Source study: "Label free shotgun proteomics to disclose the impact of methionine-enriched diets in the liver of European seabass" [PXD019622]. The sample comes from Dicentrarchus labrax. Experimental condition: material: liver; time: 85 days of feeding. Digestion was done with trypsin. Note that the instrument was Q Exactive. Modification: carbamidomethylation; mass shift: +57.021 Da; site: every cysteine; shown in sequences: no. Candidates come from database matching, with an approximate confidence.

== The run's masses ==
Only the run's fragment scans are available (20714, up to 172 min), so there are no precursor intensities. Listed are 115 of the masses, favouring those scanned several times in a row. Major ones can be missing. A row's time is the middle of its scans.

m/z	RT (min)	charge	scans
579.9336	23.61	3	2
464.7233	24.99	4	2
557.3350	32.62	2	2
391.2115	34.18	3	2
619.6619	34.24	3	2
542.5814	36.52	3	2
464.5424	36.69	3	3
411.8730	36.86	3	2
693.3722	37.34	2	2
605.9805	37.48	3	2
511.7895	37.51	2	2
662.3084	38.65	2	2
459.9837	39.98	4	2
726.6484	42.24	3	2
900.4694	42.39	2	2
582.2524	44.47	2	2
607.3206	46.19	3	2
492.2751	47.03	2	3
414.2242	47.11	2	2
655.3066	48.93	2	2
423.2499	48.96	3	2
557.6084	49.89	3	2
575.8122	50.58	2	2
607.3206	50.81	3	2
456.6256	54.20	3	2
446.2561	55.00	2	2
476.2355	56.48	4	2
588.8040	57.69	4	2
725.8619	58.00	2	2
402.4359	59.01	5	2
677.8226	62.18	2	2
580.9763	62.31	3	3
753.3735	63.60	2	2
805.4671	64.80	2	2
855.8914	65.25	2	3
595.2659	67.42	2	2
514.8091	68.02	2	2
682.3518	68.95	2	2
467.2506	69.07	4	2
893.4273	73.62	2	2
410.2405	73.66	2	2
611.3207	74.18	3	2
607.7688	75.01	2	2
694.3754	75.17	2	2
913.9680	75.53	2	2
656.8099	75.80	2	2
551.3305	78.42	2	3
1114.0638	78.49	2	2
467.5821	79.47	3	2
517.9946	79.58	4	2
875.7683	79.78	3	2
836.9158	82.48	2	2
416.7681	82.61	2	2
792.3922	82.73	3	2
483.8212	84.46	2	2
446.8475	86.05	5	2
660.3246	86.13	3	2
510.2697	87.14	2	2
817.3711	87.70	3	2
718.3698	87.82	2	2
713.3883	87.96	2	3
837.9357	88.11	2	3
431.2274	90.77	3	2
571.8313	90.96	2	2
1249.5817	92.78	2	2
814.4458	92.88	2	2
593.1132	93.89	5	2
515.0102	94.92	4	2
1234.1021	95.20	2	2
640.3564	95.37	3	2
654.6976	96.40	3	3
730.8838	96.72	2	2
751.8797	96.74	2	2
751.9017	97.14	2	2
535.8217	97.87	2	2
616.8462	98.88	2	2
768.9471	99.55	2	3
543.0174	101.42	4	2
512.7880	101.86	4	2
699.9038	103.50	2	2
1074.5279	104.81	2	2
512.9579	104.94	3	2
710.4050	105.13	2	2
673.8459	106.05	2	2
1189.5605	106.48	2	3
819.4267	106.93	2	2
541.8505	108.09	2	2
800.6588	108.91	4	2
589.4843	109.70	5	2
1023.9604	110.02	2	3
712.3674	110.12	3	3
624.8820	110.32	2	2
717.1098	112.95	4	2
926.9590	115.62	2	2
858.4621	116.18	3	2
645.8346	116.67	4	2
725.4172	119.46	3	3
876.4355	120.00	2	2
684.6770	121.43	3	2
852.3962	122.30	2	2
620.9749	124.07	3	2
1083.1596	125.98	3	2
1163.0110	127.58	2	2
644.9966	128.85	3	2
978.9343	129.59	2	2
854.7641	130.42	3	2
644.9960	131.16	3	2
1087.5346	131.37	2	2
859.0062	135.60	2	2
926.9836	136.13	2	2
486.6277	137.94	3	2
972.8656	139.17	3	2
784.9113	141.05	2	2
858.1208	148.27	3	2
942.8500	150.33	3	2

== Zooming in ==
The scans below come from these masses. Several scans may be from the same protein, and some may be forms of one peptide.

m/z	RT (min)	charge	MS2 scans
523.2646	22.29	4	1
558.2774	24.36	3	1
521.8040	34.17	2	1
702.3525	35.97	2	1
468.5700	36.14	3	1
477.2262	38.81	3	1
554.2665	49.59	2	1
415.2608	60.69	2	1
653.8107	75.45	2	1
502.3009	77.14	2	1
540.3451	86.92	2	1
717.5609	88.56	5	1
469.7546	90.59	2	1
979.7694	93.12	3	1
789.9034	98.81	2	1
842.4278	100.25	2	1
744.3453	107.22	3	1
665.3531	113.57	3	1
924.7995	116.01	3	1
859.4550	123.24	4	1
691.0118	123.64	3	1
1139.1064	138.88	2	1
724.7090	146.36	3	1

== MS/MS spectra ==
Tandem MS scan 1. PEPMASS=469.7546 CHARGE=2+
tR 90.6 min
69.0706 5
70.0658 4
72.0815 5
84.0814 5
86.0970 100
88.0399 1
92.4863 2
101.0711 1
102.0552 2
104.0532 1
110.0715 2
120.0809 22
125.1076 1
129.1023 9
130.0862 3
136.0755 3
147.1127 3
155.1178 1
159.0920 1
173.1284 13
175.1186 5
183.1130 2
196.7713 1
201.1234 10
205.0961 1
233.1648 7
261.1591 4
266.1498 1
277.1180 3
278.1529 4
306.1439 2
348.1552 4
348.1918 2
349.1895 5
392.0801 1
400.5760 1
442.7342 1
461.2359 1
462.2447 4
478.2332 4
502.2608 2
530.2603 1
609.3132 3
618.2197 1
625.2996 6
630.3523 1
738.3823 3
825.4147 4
Top candidate: ISLFEAMK
Chance of being right: 0.99
Also possible: none
Peak identities:
ion	m/z
y1	147.1127
y2	278.1529
y3	349.1895
y4	478.2332
y5	625.2996
y6	738.3823
y7	825.4147
b2	201.1234
y1-H2O	129.1023
y1-NH3	130.0862
b2-H2O	183.1130
a2	173.1284
precursor-NH3^2	461.2359
internal LF-CO	233.1648
internal LF	261.1591
internal FE	277.1180
internal FEA	348.1552
internal SLF	348.1918
Imm-K-NH3	84.0814
Imm-L/I	86.0970
Imm-E	102.0552
Imm-M	104.0532
Imm-F	120.0809

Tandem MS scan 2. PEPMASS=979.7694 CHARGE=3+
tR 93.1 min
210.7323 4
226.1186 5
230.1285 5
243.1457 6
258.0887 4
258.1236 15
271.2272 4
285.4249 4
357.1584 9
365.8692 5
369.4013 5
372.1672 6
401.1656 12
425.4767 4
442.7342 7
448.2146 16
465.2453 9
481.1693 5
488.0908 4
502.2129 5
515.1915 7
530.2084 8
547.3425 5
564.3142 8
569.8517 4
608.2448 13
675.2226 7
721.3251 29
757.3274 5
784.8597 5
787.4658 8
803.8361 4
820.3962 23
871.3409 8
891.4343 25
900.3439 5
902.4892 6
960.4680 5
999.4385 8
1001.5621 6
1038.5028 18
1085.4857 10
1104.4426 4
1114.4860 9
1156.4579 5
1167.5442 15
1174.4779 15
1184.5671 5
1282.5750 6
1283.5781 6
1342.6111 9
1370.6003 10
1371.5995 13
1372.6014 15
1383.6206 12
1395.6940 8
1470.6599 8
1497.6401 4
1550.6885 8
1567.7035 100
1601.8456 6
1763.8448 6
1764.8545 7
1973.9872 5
Top candidate: not identified
Several fragments fit a peptide of similar m/z: LVDHVYDDQVIDSLTVK (2+, m/z 980.01): b4 465.2453, y5 547.3425, b5 564.3142, b9 1085.4857, y12 1395.6940

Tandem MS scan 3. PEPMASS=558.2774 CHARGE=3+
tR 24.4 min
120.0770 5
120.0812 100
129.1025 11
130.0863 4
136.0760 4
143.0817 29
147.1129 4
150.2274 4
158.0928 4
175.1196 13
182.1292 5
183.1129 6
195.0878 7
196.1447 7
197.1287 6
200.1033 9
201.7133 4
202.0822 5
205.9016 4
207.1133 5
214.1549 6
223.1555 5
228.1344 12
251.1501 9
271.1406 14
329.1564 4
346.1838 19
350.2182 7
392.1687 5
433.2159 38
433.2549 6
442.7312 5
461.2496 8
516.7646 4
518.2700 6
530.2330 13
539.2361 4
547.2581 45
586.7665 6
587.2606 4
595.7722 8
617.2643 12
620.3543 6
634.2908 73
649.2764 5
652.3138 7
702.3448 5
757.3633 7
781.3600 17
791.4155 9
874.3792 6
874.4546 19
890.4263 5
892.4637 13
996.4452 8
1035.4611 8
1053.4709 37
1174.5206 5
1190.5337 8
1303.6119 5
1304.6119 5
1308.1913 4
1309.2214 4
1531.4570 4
Top candidate: AAQVLHGGGTFSNSGNR
Chance of being right: 0.99
Also possible: none
Peak identities:
ion	m/z
y1	175.1196
y3	346.1838
y4	433.2159
y5	547.2581
y6	634.2908
y7	781.3600
y10	996.4452
y11	1053.4709
y12	1190.5337
y12^2	595.7722
y13	1303.6119
y13^2	652.3138
b2	143.0817
b3	271.1406
b6	620.3543
b9	791.4155
b10	892.4637
y1-NH3	158.0928
y3-NH3	329.1564
y5-NH3	530.2330
y6-NH3	617.2643
y11-H2O	1035.4611
y12-H2O^2	586.7665
y12-NH3^2	587.2606
y15-NH3^2	757.3633
b10-H2O	874.4546
internal HG	195.0878
internal AQ	200.1033
internal SN	202.0822
internal LH-CO	223.1555
internal QV	228.1344
internal LH	251.1501
internal VLH	350.2182
Imm-F	120.0812
y13 M+1	1304.6119

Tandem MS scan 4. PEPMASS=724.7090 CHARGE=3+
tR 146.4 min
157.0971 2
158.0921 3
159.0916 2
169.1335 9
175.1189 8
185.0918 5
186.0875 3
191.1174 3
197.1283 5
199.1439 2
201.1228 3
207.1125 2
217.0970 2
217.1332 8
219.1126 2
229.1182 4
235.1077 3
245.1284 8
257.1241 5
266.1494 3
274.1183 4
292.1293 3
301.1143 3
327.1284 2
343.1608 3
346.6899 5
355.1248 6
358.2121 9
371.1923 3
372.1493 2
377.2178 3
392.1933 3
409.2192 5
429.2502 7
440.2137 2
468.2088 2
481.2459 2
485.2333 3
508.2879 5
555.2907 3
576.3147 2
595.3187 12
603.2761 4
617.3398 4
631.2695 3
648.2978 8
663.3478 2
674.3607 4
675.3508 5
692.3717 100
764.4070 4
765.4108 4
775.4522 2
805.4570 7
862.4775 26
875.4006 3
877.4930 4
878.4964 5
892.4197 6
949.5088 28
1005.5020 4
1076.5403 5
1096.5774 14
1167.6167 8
Top candidate: LDNAAYPFLAFSGIPSVSFR
Chance of being right: 0.99
Also possible: none
Peak identities:
ion	m/z
y1	175.1189
y3	409.2192
y4	508.2879
y5	595.3187
y6	692.3717
y6^2	346.6899
y7	805.4570
y8	862.4775
y9	949.5088
y10	1096.5774
y11	1167.6167
b2	229.1182
b3	343.1608
b5	485.2333
b6	648.2978
b8	892.4197
b9	1005.5020
b10	1076.5403
y1-NH3	158.0921
y3-NH3	392.1933
y6-H2O	674.3607
y6-NH3	675.3508
b5-NH3	468.2088
b6-NH3	631.2695
b8-NH3	875.4006
a2	201.1228
internal PS-CO	157.0971
internal PS	185.0918
internal NA	186.0875
internal AF-CO	191.1174
internal AY-CO	207.1125
internal PF-CO	217.1332
internal AF	219.1126
internal AY	235.1077
internal PF	245.1284
internal NAA	257.1241
internal FSG-H2O	274.1183
internal FSG	292.1293
internal DNA	301.1143
internal PFL	358.2121
internal PSVS	371.1923
internal DNAA	372.1493
internal PFLA	429.2502
internal PFLAF	576.3147
internal PFLAFS	663.3478

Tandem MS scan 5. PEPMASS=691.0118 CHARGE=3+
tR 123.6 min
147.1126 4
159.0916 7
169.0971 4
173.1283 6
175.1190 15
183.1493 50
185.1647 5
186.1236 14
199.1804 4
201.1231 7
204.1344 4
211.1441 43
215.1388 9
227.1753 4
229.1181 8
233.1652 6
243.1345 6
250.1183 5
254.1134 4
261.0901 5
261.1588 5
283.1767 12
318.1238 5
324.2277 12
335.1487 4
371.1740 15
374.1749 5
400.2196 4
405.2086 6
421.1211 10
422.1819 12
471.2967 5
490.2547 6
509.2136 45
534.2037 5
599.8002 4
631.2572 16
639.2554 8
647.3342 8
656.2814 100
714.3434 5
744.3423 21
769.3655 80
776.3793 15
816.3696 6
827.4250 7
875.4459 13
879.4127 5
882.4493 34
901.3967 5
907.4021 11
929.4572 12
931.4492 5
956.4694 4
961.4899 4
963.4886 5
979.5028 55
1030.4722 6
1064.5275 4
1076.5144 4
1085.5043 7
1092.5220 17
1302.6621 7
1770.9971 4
Top candidate: GKPLCMELYPLLFSSCR
Chance of being right: 0.99
Also possible: none
Peak identities:
ion	m/z
y1	175.1190
y2	335.1487
y3	422.1819
y4	509.2136
y5	656.2814
y6	769.3655
y7	882.4493
y8	979.5028
y8^2	490.2547
b2	186.1236
b3	283.1767
b7	816.3696
b8	929.4572
b9	1092.5220
b11	1302.6621
y2-NH3	318.1238
y5-NH3	639.2554
y8-H2O	961.4899
b2-NH3	169.0971
a9	1064.5275
internal PL-CO	183.1493
internal LL-CO	199.1804
internal PL	211.1441
internal EL-CO	215.1388
internal LL	227.1753
internal LF-CO	233.1652
internal EL	243.1345
internal ME	261.0901
internal LF	261.1588
internal PLL	324.2277
internal PLC	371.1740
internal MEL	374.1749
internal CME	421.1211
internal PLLF	471.2967
internal LCME	534.2037
internal PLCME	631.2572
internal PLCMEL	744.3423

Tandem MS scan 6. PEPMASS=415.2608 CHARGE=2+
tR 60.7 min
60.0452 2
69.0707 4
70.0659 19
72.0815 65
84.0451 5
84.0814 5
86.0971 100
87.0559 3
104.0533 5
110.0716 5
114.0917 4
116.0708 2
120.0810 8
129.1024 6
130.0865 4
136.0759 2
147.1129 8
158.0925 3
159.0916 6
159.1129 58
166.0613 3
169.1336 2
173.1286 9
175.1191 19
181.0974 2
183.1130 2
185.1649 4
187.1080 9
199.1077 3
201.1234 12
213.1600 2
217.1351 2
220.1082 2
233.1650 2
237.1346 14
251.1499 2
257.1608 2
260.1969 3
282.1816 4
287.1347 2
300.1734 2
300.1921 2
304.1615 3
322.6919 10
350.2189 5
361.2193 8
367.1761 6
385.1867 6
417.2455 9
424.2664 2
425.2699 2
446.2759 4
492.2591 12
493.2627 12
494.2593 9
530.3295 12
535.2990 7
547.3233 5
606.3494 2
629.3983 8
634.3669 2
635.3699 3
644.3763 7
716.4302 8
Top candidate: LSVLLER
Chance of being right: 0.98
Also possible: none
Peak identities:
ion	m/z
y1	175.1191
y2	304.1615
y3	417.2455
y4	530.3295
y5	629.3983
y6	716.4302
b2	201.1234
b3	300.1921
y1-NH3	158.0925
y2-NH3	287.1347
b2-H2O	183.1130
b3-H2O	282.1816
a2	173.1286
internal SV-CO	159.1129
internal VL-CO	185.1649
internal SV	187.1080
internal VL	213.1600
Imm-S	60.0452
Imm-V	72.0815
Imm-E-H2O	84.0451
Imm-L/I	86.0971

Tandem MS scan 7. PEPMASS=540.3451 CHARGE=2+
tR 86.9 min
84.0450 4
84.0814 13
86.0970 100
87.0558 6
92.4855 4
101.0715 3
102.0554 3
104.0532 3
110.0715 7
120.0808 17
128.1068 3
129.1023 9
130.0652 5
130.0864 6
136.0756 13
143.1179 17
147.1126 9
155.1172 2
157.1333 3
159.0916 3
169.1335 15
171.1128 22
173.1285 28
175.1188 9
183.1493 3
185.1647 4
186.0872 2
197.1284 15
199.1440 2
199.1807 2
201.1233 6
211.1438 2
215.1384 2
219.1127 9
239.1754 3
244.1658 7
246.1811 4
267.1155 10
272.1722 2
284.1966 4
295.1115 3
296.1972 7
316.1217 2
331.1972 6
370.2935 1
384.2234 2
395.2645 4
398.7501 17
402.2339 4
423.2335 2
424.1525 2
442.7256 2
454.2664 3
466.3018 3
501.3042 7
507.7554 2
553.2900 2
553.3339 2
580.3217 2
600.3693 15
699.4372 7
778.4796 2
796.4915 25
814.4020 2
Top candidate: GLLPVVVASPK
Chance of being right: 0.99
Also possible: none
Peak identities:
ion	m/z
y1	147.1126
y2	244.1658
y3	331.1972
y4	402.2339
y5	501.3042
y6	600.3693
y7	699.4372
y8	796.4915
y8^2	398.7501
b2	171.1128
b3	284.1966
y1-H2O	129.1023
y1-NH3	130.0864
y4-H2O	384.2234
y8-H2O	778.4796
a2	143.1179
internal PV-CO	169.1335
internal LP-CO	183.1493
internal PV	197.1284
internal VV	199.1440
internal LP	211.1438
internal PVV	296.1972
internal PVVV	395.2645
internal PVVVA	466.3018
internal PVVVAS	553.3339
Imm-K-NH3	84.0814
Imm-L/I	86.0970

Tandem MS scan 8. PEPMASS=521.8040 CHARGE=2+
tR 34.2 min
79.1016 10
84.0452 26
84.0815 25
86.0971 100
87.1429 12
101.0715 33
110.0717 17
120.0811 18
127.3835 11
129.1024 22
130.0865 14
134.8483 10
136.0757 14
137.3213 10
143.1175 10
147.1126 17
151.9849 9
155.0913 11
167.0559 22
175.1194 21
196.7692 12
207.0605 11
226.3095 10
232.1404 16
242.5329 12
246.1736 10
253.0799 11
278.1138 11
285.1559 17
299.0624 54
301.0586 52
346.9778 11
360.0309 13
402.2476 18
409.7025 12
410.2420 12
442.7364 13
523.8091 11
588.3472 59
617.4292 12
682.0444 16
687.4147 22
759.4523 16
Top candidate: VGQAVSVAVGR
Chance of being right: 0.99
Also possible: none
Peak identities:
ion	m/z
y1	175.1194
y2	232.1404
y4	402.2476
y6	588.3472
y7	687.4147
b3	285.1559
a2	129.1024
Imm-Q-NH3	84.0452
Imm-Q	101.0715

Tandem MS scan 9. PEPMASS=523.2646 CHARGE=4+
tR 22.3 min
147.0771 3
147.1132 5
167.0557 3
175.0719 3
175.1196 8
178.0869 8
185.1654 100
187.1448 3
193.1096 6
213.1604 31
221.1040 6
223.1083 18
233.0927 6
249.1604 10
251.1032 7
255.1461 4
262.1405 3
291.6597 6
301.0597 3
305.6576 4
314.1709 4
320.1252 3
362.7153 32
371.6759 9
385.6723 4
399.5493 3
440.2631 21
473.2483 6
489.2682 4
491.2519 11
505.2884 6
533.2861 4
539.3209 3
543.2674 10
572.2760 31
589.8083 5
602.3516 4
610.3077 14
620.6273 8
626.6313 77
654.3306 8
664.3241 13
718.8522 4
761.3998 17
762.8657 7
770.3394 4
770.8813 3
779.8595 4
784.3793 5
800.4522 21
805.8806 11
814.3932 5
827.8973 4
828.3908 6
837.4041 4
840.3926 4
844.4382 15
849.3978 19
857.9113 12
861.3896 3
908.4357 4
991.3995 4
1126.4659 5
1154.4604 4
Top candidate: VLYSSSEEGEREQRPAPR
Chance of being right: 0.99
Also possible: none
Peak identities:
ion	m/z
y1	175.1196
y4	440.2631
y6^2	362.7153
y8^2	505.2884
y13^2	770.8813
y14^2	814.3932
y14^3	543.2674
y15^2	857.9113
y15^3	572.2760
y16^3	626.6313
y17^3	664.3241
b2	213.1604
y2-NH3	255.1461
y10-NH3^2	589.8083
y11-NH3^2	654.3306
y12-NH3^2	718.8522
y14-NH3^2	805.8806
y15-NH3^2	849.3978
a2	185.1654
internal SS-CO	147.0771
internal SS	175.0719
internal YS-CO	223.1083
internal YS-H2O	233.0927
internal YS	251.1032

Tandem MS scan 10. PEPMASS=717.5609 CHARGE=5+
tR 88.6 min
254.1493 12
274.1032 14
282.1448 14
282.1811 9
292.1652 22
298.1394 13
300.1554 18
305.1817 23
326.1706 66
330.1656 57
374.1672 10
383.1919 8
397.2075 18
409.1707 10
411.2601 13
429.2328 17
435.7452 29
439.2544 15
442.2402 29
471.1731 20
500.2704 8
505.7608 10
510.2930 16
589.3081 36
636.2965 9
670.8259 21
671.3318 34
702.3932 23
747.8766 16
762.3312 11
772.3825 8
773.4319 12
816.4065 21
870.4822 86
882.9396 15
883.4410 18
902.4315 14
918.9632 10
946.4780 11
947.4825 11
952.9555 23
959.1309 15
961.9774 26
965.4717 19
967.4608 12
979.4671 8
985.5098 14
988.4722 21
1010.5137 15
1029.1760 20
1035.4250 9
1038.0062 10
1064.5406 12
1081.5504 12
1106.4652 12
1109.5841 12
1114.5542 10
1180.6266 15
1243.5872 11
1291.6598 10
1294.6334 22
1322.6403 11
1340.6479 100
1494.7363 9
Top candidate: TVEVAPIDIANKEEVATGDYKPEEDPALFHSAK
Chance of being right: 0.99
Also possible: none
Peak identities:
ion	m/z
y3	305.1817
y4	442.2402
y5	589.3081
y6	702.3932
y7	773.4319
y8	870.4822
y8^2	435.7452
y9	985.5098
y10	1114.5542
y11	1243.5872
y12	1340.6479
y12^2	670.8259
y14^2	816.4065
y16^2	902.4315
y17^2	952.9555
y18^2	988.4722
y19^2	1038.0062
b3	330.1656
b4	429.2328
b5	500.2704
y12-H2O	1322.6403
y18-H2O^2	979.4671
internal TGD	274.1032
internal EVA-H2O	282.1448
internal API	282.1811
internal YK	292.1652
internal EVA	300.1554
internal PID	326.1706
internal EVAP	397.2075
internal PIDI	439.2544
internal PEED	471.1731
internal PIDIA	510.2930
y12^2 M+1	671.3318

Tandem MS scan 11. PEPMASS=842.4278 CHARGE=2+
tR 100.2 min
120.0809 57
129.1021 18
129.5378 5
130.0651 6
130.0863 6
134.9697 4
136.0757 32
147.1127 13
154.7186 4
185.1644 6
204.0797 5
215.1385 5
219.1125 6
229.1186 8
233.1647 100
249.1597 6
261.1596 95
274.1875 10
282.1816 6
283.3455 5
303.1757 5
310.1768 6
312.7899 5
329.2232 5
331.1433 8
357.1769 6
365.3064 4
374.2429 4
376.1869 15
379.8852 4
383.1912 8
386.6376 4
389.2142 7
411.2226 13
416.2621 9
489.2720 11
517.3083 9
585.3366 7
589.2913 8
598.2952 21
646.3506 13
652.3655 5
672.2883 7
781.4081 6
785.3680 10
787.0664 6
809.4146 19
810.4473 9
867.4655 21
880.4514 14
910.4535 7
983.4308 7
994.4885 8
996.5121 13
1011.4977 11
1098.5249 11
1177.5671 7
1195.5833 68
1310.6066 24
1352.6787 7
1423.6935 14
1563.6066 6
Top candidate: LFIDPSTEEQLTYK
Chance of being right: 0.99
Also possible: none
Peak identities:
ion	m/z
y1	147.1127
y2	310.1768
y3	411.2226
y5	652.3655
y6	781.4081
y7	910.4535
y8	1011.4977
y9	1098.5249
y10	1195.5833
y10^2	598.2952
y11	1310.6066
y12	1423.6935
b2	261.1596
b3	374.2429
b4	489.2720
y1-H2O	129.1021
y1-NH3	130.0863
y10-H2O	1177.5671
y10-H2O^2	589.2913
a2	233.1647
internal LT	215.1385
internal ID	229.1186
internal FID	376.1869
Imm-F	120.0809
Imm-Y	136.0757

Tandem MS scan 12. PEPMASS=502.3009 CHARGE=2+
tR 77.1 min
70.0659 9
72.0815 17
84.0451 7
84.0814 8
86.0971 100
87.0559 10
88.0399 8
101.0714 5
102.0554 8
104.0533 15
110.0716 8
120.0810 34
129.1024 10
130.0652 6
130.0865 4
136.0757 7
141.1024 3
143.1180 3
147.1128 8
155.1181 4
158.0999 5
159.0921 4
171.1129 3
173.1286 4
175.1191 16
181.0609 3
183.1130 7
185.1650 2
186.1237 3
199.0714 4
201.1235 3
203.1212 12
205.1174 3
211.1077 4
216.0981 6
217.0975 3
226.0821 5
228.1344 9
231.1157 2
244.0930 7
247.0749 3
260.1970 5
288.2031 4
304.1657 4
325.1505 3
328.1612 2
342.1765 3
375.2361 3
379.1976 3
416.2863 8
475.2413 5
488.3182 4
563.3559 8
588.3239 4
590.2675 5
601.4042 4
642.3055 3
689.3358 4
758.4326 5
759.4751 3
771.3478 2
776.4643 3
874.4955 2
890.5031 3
Top candidate: INNVFGVIK
Chance of being right: 0.99
Also possible: none
Peak identities:
ion	m/z
y1	147.1128
y2	260.1970
y4	416.2863
y5	563.3559
y7	776.4643
y8	890.5031
b2	228.1344
b3	342.1765
y1-H2O	129.1024
y1-NH3	130.0865
b2-NH3	211.1077
b3-NH3	325.1505
internal VFG	304.1657
internal NNV	328.1612
Imm-V	72.0815
Imm-K-NH3	84.0814
Imm-L/I	86.0971
Imm-N	87.0559
Imm-F	120.0810

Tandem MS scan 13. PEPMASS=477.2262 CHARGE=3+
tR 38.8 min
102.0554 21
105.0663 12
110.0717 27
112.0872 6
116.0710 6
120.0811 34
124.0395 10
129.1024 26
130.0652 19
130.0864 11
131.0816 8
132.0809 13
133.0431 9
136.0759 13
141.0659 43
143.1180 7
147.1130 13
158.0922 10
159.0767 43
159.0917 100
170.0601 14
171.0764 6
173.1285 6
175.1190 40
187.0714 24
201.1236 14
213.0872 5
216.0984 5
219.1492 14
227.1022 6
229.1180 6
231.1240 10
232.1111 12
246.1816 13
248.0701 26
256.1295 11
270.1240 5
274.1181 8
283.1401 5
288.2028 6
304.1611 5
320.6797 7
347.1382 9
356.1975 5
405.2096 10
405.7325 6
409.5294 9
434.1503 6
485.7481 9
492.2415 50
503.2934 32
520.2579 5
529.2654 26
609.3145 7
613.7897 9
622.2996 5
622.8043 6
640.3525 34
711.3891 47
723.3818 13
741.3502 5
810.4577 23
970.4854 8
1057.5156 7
Top candidate: GEWSCVAHSQLR
Chance of being right: 0.99
Also possible: none
Peak identities:
ion	m/z
y1	175.1190
y2	288.2028
y4	503.2934
y5	640.3525
y5^2	320.6797
y6	711.3891
y6^2	356.1975
y7	810.4577
y7^2	405.7325
y8	970.4854
y8^2	485.7481
y9	1057.5156
y9^2	529.2654
y10^2	622.2996
b2	187.0714
y1-NH3	158.0922
y9-H2O^2	520.2579
y10-NH3^2	613.7897
a2	159.0767
internal SQ	216.0984
internal SC	248.0701
internal WS	274.1181
internal SCV	347.1382
internal WSC	434.1503
Imm-E	102.0554
Imm-H	110.0717
Imm-R-NH3	112.0872
Imm-C(cam)	133.0431
Imm-W	159.0917
y10^2 M+1	622.8043

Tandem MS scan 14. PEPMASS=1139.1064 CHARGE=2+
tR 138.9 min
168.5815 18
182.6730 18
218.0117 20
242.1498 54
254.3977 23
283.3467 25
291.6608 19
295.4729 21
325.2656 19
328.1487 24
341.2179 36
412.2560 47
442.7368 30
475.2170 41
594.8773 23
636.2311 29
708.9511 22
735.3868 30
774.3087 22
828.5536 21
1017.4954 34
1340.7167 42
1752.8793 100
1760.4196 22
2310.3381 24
Top candidate: LQVALPDAEPLIHFALNCGAK
Chance of being right: 0.90
Also possible: none
Peak identities:
ion	m/z
y9	1017.4954
y12	1340.7167
y13^2	735.3868
y16	1752.8793
b2	242.1498
b3	341.2179
b4	412.2560

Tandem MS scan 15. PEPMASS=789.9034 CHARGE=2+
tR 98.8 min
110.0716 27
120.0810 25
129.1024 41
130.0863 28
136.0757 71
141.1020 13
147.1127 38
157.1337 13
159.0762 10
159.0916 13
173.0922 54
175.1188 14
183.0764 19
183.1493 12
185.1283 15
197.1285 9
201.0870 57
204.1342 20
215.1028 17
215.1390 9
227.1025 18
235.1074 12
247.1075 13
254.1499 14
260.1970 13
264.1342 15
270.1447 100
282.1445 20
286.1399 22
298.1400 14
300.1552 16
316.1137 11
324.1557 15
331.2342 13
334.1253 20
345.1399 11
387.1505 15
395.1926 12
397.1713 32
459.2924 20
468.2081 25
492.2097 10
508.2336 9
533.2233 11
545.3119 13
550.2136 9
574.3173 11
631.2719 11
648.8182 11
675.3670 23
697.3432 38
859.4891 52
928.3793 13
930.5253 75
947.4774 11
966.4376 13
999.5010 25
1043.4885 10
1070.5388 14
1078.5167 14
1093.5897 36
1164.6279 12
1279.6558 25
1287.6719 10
Top candidate: EAVDAYAALTDQALK
Chance of being right: 0.99
Also possible: none
Peak identities:
ion	m/z
y1	147.1127
y2	260.1970
y3	331.2342
y4	459.2924
y5	574.3173
y6	675.3670
y8	859.4891
y9	930.5253
y10	1093.5897
y11	1164.6279
y12	1279.6558
b2	201.0870
b3	300.1552
y1-H2O	129.1024
y1-NH3	130.0863
b2-H2O	183.0764
b3-H2O	282.1445
b4-H2O	397.1713
b5-H2O	468.2081
b6-H2O	631.2719
a2	173.0922
internal AL-CO	157.1337
internal AL	185.1283
internal LT-H2O	197.1285
internal VD	215.1028
internal LT	215.1390
internal AY	235.1074
internal AVD	286.1399
internal TDQ	345.1399
Imm-Y	136.0757

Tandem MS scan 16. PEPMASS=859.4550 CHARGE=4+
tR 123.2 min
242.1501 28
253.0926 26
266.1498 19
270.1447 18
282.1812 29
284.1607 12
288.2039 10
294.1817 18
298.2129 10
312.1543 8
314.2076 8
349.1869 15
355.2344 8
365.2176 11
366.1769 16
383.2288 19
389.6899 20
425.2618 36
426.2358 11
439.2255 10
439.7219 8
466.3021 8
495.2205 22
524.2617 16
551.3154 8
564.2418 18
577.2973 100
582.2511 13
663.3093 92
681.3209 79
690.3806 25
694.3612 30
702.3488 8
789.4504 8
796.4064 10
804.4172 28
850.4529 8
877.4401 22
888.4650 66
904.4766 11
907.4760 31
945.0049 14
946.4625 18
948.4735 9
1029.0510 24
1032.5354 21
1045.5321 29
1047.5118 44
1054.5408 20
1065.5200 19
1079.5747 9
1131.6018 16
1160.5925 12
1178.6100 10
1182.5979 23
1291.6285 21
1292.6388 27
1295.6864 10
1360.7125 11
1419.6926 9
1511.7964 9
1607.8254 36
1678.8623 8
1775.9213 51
Top candidate: DHLESVPVSTIVTPALPAPTNLQFGGVGPDHIR
Chance of being right: 0.99
Also possible: none
Peak identities:
ion	m/z
y2	288.2039
y3	425.2618
y6	694.3612
y8	850.4529
y9	907.4760
y10	1054.5408
y11	1182.5979
y12	1295.6864
y15	1607.8254
y15^2	804.4172
y16	1678.8623
y17	1775.9213
y17^2	888.4650
y18^2	945.0049
y20^2	1029.0510
y21^2	1079.5747
b2	253.0926
b3	366.1769
b4	495.2205
b5	582.2511
b6	681.3209
b7^2	389.6899
b8	877.4401
b8^2	439.2255
b10	1065.5200
b11	1178.6100
b5-H2O	564.2418
b6-H2O	663.3093
b9-H2O	946.4625
b10-H2O	1047.5118
b10-H2O^2	524.2617
b11-H2O	1160.5925
b13-H2O	1360.7125
internal LQ	242.1501
internal PAP	266.1498
internal TPA	270.1447
internal PAL	282.1812
internal SVP	284.1607
internal TIV	314.2076
internal SVPV	383.2288
internal PTNL	426.2358

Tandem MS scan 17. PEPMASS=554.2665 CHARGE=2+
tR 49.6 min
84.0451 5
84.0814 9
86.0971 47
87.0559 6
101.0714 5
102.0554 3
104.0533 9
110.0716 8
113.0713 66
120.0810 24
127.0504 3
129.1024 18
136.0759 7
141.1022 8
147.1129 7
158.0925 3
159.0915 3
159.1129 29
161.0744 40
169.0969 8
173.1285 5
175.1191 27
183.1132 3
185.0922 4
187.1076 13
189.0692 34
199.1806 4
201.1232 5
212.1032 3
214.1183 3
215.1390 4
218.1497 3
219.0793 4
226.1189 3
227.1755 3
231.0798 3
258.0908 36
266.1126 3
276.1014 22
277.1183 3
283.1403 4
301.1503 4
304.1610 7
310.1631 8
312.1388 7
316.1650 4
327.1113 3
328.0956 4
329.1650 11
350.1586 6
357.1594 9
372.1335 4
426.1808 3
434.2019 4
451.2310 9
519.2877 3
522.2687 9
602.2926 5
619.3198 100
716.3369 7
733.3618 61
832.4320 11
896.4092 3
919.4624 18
Top candidate: GMSVNPAFER
Chance of being right: 0.99
Also possible: none
Peak identities:
ion	m/z
y1	175.1191
y2	304.1610
y3	451.2310
y4	522.2687
y5	619.3198
y5^2	310.1631
y6	733.3618
y7	832.4320
y8	919.4624
b2	189.0692
b3	276.1014
y1-NH3	158.0925
y3-NH3	434.2019
y5-NH3	602.2926
y6-NH3	716.3369
b3-H2O	258.0908
b4-H2O	357.1594
a2	161.0744
internal PA-CO	141.1022
internal SV-CO	159.1129
internal PA	169.0969
internal SV	187.1076
internal NP	212.1032
internal VN	214.1183
internal MS	219.0793
internal FE	277.1183
internal NPA	283.1403
internal SVN	301.1503
internal PAF	316.1650
Imm-E-H2O	84.0451
Imm-N	87.0559
Imm-E	102.0554
Imm-M	104.0533
Imm-F	120.0810

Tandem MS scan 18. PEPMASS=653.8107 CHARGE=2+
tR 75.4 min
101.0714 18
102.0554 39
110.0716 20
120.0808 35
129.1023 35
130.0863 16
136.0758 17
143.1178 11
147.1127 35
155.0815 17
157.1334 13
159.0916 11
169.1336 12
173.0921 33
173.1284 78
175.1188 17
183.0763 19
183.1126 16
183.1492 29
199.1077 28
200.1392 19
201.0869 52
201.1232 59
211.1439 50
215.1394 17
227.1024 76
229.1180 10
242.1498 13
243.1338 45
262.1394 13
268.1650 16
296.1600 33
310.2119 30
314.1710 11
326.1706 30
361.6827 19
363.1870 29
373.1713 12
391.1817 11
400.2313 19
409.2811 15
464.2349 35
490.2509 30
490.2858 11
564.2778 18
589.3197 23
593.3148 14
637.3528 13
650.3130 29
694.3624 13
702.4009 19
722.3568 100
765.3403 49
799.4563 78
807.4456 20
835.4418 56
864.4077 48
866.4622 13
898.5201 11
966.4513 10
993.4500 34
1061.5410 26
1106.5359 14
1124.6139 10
Top candidate: EALEVDWTSEK
Chance of being right: 0.99
Also possible: none
Peak identities:
ion	m/z
y1	147.1127
y3	363.1870
y4	464.2349
y5	650.3130
y6	765.3403
y7	864.4077
y8	993.4500
y9	1106.5359
b2	201.0869
b3	314.1710
y1-H2O	129.1023
y1-NH3	130.0863
b2-H2O	183.0763
b3-H2O	296.1600
a1	102.0554
a2	173.0921
Imm-W	159.0916
Probable co-eluting peptide: GHRIEEIPEVPLVVEDK (3+, m/z 653.69): y2 262.1394, y3 391.1817, y4 490.2509, y5 589.3197, b5 593.3148, y6 702.4009, b6 722.3568, y7 799.4563, b7 835.4418, y8 898.5201, b9 1061.5410, y10 1124.6139

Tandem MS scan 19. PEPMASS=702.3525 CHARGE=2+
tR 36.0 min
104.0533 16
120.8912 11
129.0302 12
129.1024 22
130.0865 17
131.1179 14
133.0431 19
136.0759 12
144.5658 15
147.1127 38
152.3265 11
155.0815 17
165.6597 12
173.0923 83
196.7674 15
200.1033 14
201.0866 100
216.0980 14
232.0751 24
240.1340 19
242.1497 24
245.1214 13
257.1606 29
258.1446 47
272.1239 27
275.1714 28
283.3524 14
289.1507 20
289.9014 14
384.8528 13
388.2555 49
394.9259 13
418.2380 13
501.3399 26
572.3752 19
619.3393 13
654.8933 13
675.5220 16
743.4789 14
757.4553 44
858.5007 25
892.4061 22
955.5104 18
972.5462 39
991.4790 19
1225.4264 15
Top candidate: AEACNTGQALLQK
Chance of being right: 0.99
Also possible: none
Peak identities:
ion	m/z
y1	147.1127
y2	275.1714
y3	388.2555
y4	501.3399
y5	572.3752
y7	757.4553
y8	858.5007
y9	972.5462
b2	201.0866
b3	272.1239
y1-H2O	129.1024
y1-NH3	130.0865
y2-H2O	257.1606
y2-NH3	258.1446
a2	173.0923
internal QA	200.1033
internal NT	216.0980
internal AC	232.0751
internal LQ	242.1497
Imm-C(cam)	133.0431

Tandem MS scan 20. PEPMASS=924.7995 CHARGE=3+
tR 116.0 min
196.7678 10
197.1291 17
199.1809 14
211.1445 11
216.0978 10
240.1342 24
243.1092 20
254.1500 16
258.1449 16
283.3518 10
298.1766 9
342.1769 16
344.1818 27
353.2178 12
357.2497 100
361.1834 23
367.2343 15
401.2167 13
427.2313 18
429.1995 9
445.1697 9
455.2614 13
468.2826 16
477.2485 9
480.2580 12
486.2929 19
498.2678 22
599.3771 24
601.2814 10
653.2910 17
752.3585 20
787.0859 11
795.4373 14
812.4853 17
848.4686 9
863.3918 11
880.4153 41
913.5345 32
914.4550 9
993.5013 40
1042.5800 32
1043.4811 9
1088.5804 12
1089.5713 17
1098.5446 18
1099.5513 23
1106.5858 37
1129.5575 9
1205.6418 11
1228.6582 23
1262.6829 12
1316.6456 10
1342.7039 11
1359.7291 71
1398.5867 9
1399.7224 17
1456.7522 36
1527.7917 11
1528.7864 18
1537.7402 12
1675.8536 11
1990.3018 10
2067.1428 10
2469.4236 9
Top candidate: SPNKAPSLSSEFAGGNWETNVLEPLK
Chance of being right: 0.99
Also possible: none
Peak identities:
ion	m/z
y3	357.2497
y4	486.2929
y5	599.3771
y7	812.4853
y8	913.5345
y9	1042.5800
y10	1228.6582
y11	1342.7039
y12	1399.7224
y13	1456.7522
y14	1527.7917
b4	427.2313
b5	498.2678
b8	795.4373
b11	1098.5446
b13	1316.6456
y4-H2O	468.2826
y21-NH3^2	1129.5575
b5-H2O	480.2580
internal PSL	298.1766
internal PSLSSE	601.2814
b11 M+1	1099.5513
y14 M+1	1528.7864

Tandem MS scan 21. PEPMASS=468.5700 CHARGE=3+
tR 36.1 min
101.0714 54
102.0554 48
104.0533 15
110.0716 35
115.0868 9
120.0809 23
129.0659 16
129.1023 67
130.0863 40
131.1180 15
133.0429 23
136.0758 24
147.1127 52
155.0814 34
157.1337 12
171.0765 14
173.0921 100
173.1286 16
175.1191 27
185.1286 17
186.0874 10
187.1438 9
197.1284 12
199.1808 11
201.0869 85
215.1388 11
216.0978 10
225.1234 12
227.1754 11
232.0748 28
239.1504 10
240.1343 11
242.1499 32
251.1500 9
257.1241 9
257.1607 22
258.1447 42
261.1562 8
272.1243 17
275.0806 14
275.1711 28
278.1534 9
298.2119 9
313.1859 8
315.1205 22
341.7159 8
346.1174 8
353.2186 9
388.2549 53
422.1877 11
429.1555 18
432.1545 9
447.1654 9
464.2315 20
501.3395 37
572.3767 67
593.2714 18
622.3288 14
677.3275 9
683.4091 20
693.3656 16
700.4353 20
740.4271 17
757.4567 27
The same neutral mass as scan 19, in a different charge state and at about the same time. Shared peaks include that scan's b2, b3, y1, y2, y3, y4, y5 and y7.
Top candidate: AEACNTGQALLQK
Chance of being right: 0.99
Also possible: none
Peak identities:
ion	m/z
y1	147.1127
y2	275.1711
y3	388.2549
y4	501.3395
y5	572.3767
y6	700.4353
y7	757.4567
b2	201.0869
b3	272.1243
b4	432.1545
y1-H2O	129.1023
y1-NH3	130.0863
y2-H2O	257.1607
y2-NH3	258.1447
y6-NH3	683.4091
y7-NH3	740.4271
a2	173.0921
internal AL-CO	157.1337
internal AL	185.1286
internal GQ	186.0874
internal LL-CO	199.1808
internal NT	216.0978
internal LL	227.1754
internal AC	232.0748
internal LQ	242.1499
internal GQA	257.1241
internal CN	275.0806
internal ALL	298.2119
internal QAL	313.1859
internal ACN	346.1174
internal ACNT	447.1654
Imm-Q	101.0714
Imm-E	102.0554
Imm-C(cam)	133.0429

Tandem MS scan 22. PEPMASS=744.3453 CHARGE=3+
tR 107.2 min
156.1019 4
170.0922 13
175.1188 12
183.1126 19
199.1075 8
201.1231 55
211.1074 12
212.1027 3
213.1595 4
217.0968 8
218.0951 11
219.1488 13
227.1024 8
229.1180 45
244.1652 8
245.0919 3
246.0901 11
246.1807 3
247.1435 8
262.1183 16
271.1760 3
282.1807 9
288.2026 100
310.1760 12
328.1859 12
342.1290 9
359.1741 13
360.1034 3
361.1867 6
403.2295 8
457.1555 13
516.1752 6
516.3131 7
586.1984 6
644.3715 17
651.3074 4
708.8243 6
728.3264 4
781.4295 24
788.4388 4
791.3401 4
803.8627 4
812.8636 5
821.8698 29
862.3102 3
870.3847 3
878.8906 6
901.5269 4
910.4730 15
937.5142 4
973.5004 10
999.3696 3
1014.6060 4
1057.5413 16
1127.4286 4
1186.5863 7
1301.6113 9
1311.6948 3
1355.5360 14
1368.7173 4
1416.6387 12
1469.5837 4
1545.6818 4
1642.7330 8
Top candidate: EVVFNPEDDEFEHQLDLR
Chance of being right: 0.99
Also possible: none
Peak identities:
ion	m/z
y1	175.1188
y2	288.2026
y3	403.2295
y4	516.3131
y5	644.3715
y6	781.4295
y7	910.4730
y8	1057.5413
y9	1186.5863
y10	1301.6113
y10^2	651.3074
y11	1416.6387
y11^2	708.8243
y12	1545.6818
y13	1642.7330
y13^2	821.8698
y14^2	878.8906
b2	229.1180
b3	328.1859
y2-NH3	271.1760
y13-H2O^2	812.8636
y14-NH3^2	870.3847
b2-H2O	211.1074
b3-H2O	310.1760
a2	201.1231
internal PE-CO	199.1075
internal NP	212.1027
internal VF-CO	219.1488
internal PE	227.1024
internal VF	247.1435
internal FN	262.1183
internal PED	342.1290
internal EDD	360.1034
internal VFN	361.1867
internal PEDD	457.1555
internal PEDDE	586.1984

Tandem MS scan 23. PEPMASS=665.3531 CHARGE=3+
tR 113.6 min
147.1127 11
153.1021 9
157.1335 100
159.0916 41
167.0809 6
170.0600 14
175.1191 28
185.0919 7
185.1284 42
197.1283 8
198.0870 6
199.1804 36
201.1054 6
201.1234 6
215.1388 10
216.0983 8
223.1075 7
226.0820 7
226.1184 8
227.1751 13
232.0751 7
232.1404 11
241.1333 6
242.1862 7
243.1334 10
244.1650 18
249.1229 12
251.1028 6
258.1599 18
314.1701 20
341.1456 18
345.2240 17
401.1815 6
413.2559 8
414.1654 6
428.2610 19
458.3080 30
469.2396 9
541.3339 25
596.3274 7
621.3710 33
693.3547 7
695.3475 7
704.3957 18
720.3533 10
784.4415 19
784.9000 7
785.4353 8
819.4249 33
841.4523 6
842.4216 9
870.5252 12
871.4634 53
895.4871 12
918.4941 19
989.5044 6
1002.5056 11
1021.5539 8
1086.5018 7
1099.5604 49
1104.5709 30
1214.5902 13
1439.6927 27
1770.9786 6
Top candidate: AIELKPQDPMSYYLLGR
Chance of being right: 0.99
Also possible: none
Peak identities:
ion	m/z
y1	175.1191
y2	232.1404
y3	345.2240
y4	458.3080
y5	621.3710
y6	784.4415
y7	871.4634
y8	1002.5056
y9	1099.5604
y10	1214.5902
y12	1439.6927
y12^2	720.3533
b2	185.1284
b3	314.1701
b8	895.4871
a2	157.1335
internal LL-CO	199.1804
internal IE-CO	215.1388
internal SY-CO	223.1075
internal PQ	226.1184
internal LL	227.1751
internal LK	242.1862
internal IE	243.1334
internal SY	251.1028
internal PQD	341.1456
internal SYY	414.1654
internal KPQD	469.2396

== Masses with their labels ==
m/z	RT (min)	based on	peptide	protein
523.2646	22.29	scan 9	VLYSSSEEGEREQRPAPR	fn1b
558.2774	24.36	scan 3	AAQVLHGGGTFSNSGNR	cratb
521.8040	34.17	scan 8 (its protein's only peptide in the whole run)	VGQAVSVAVGR	ctnnal1 (rests on one peptide)
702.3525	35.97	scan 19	AEACNTGQALLQK	DEP domain-containing protein (A0A8C4DD34)
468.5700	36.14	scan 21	AEACNTGQALLQK	DEP domain-containing protein (A0A8C4DD34)
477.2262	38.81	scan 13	GEWSCVAHSQLR	fn1b
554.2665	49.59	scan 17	GMSVNPAFER	DEP domain-containing protein (A0A8C4DD34)
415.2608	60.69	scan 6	LSVLLER	Regulator of microtubule dynamics protein 2 (A0A8C4FA86)
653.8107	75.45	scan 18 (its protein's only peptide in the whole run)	EALEVDWTSEK	SUMO-activating enzyme subunit 1 (A0A8P4GTH9) (rests on one peptide)
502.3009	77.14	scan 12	INNVFGVIK	Transferrin receptor protein 1 (A0A8C4GG21)
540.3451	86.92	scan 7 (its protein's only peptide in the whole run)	GLLPVVVASPK	mrps5 (rests on one peptide)
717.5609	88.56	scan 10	TVEVAPIDIANKEEVATGDYKPEEDPALFHSAK	pitpnb
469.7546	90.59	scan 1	ISLFEAMK	Plectin (A0A8C4ESC3)
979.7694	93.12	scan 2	no label	-
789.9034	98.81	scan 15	EAVDAYAALTDQALK	cratb
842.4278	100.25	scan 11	LFIDPSTEEQLTYK	Plectin (A0A8C4ESC3)
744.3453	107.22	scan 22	EVVFNPEDDEFEHQLDLR	npm1a
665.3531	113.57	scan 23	AIELKPQDPMSYYLLGR	Regulator of microtubule dynamics protein 2 (A0A8C4FA86)
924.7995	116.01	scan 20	SPNKAPSLSSEFAGGNWETNVLEPLK	Transferrin receptor protein 1 (A0A8C4GG21)
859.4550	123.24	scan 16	DHLESVPVSTIVTPALPAPTNLQFGGVGPDHIR	fn1b
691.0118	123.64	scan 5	GKPLCMELYPLLFSSCR	cratb
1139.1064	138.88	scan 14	LQVALPDAEPLIHFALNCGAK	DEP domain-containing protein (A0A8C4DD34)
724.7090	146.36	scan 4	LDNAAYPFLAFSGIPSVSFR	Transferrin receptor protein 1 (A0A8C4GG21)

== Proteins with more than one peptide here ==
- Scans 1 and 11: 2 peptides of Plectin (A0A8C4ESC3). These scans cover residues 2979-2986 and 3045-3058 of its 4704 residues.
- Scans 3, 5 and 15: 3 peptides of Choline/carnitine acyltransferase domain-containing protein (cratb, A0A8C4E9F1). These scans cover residues 190-206, 330-346 and 520-534 of its 648 residues.
- Scans 4, 12 and 20: 3 peptides of Transferrin receptor protein 1 (A0A8C4GG21). These scans cover residues 385-393 and 512-557 of its 770 residues.
- Scans 6 and 23: 2 peptides of Regulator of microtubule dynamics protein 2 (LOC127379365, A0A8C4FA86). These scans cover residues 178-184 and 295-311 of its 410 residues.
- Scans 9, 13 and 16: 3 peptides of Fibronectin (fn1b, A0A8C4HY70). These scans cover residues 496-507, 1241-1273 and 1655-1672 of its 2368 residues.
- Scans 14, 17, 19 and 21: 3 peptides of DEP domain-containing protein (zgc:152951, A0A8C4DD34). These scans cover residues 174-186, 267-276 and 372-392 of its 493 residues.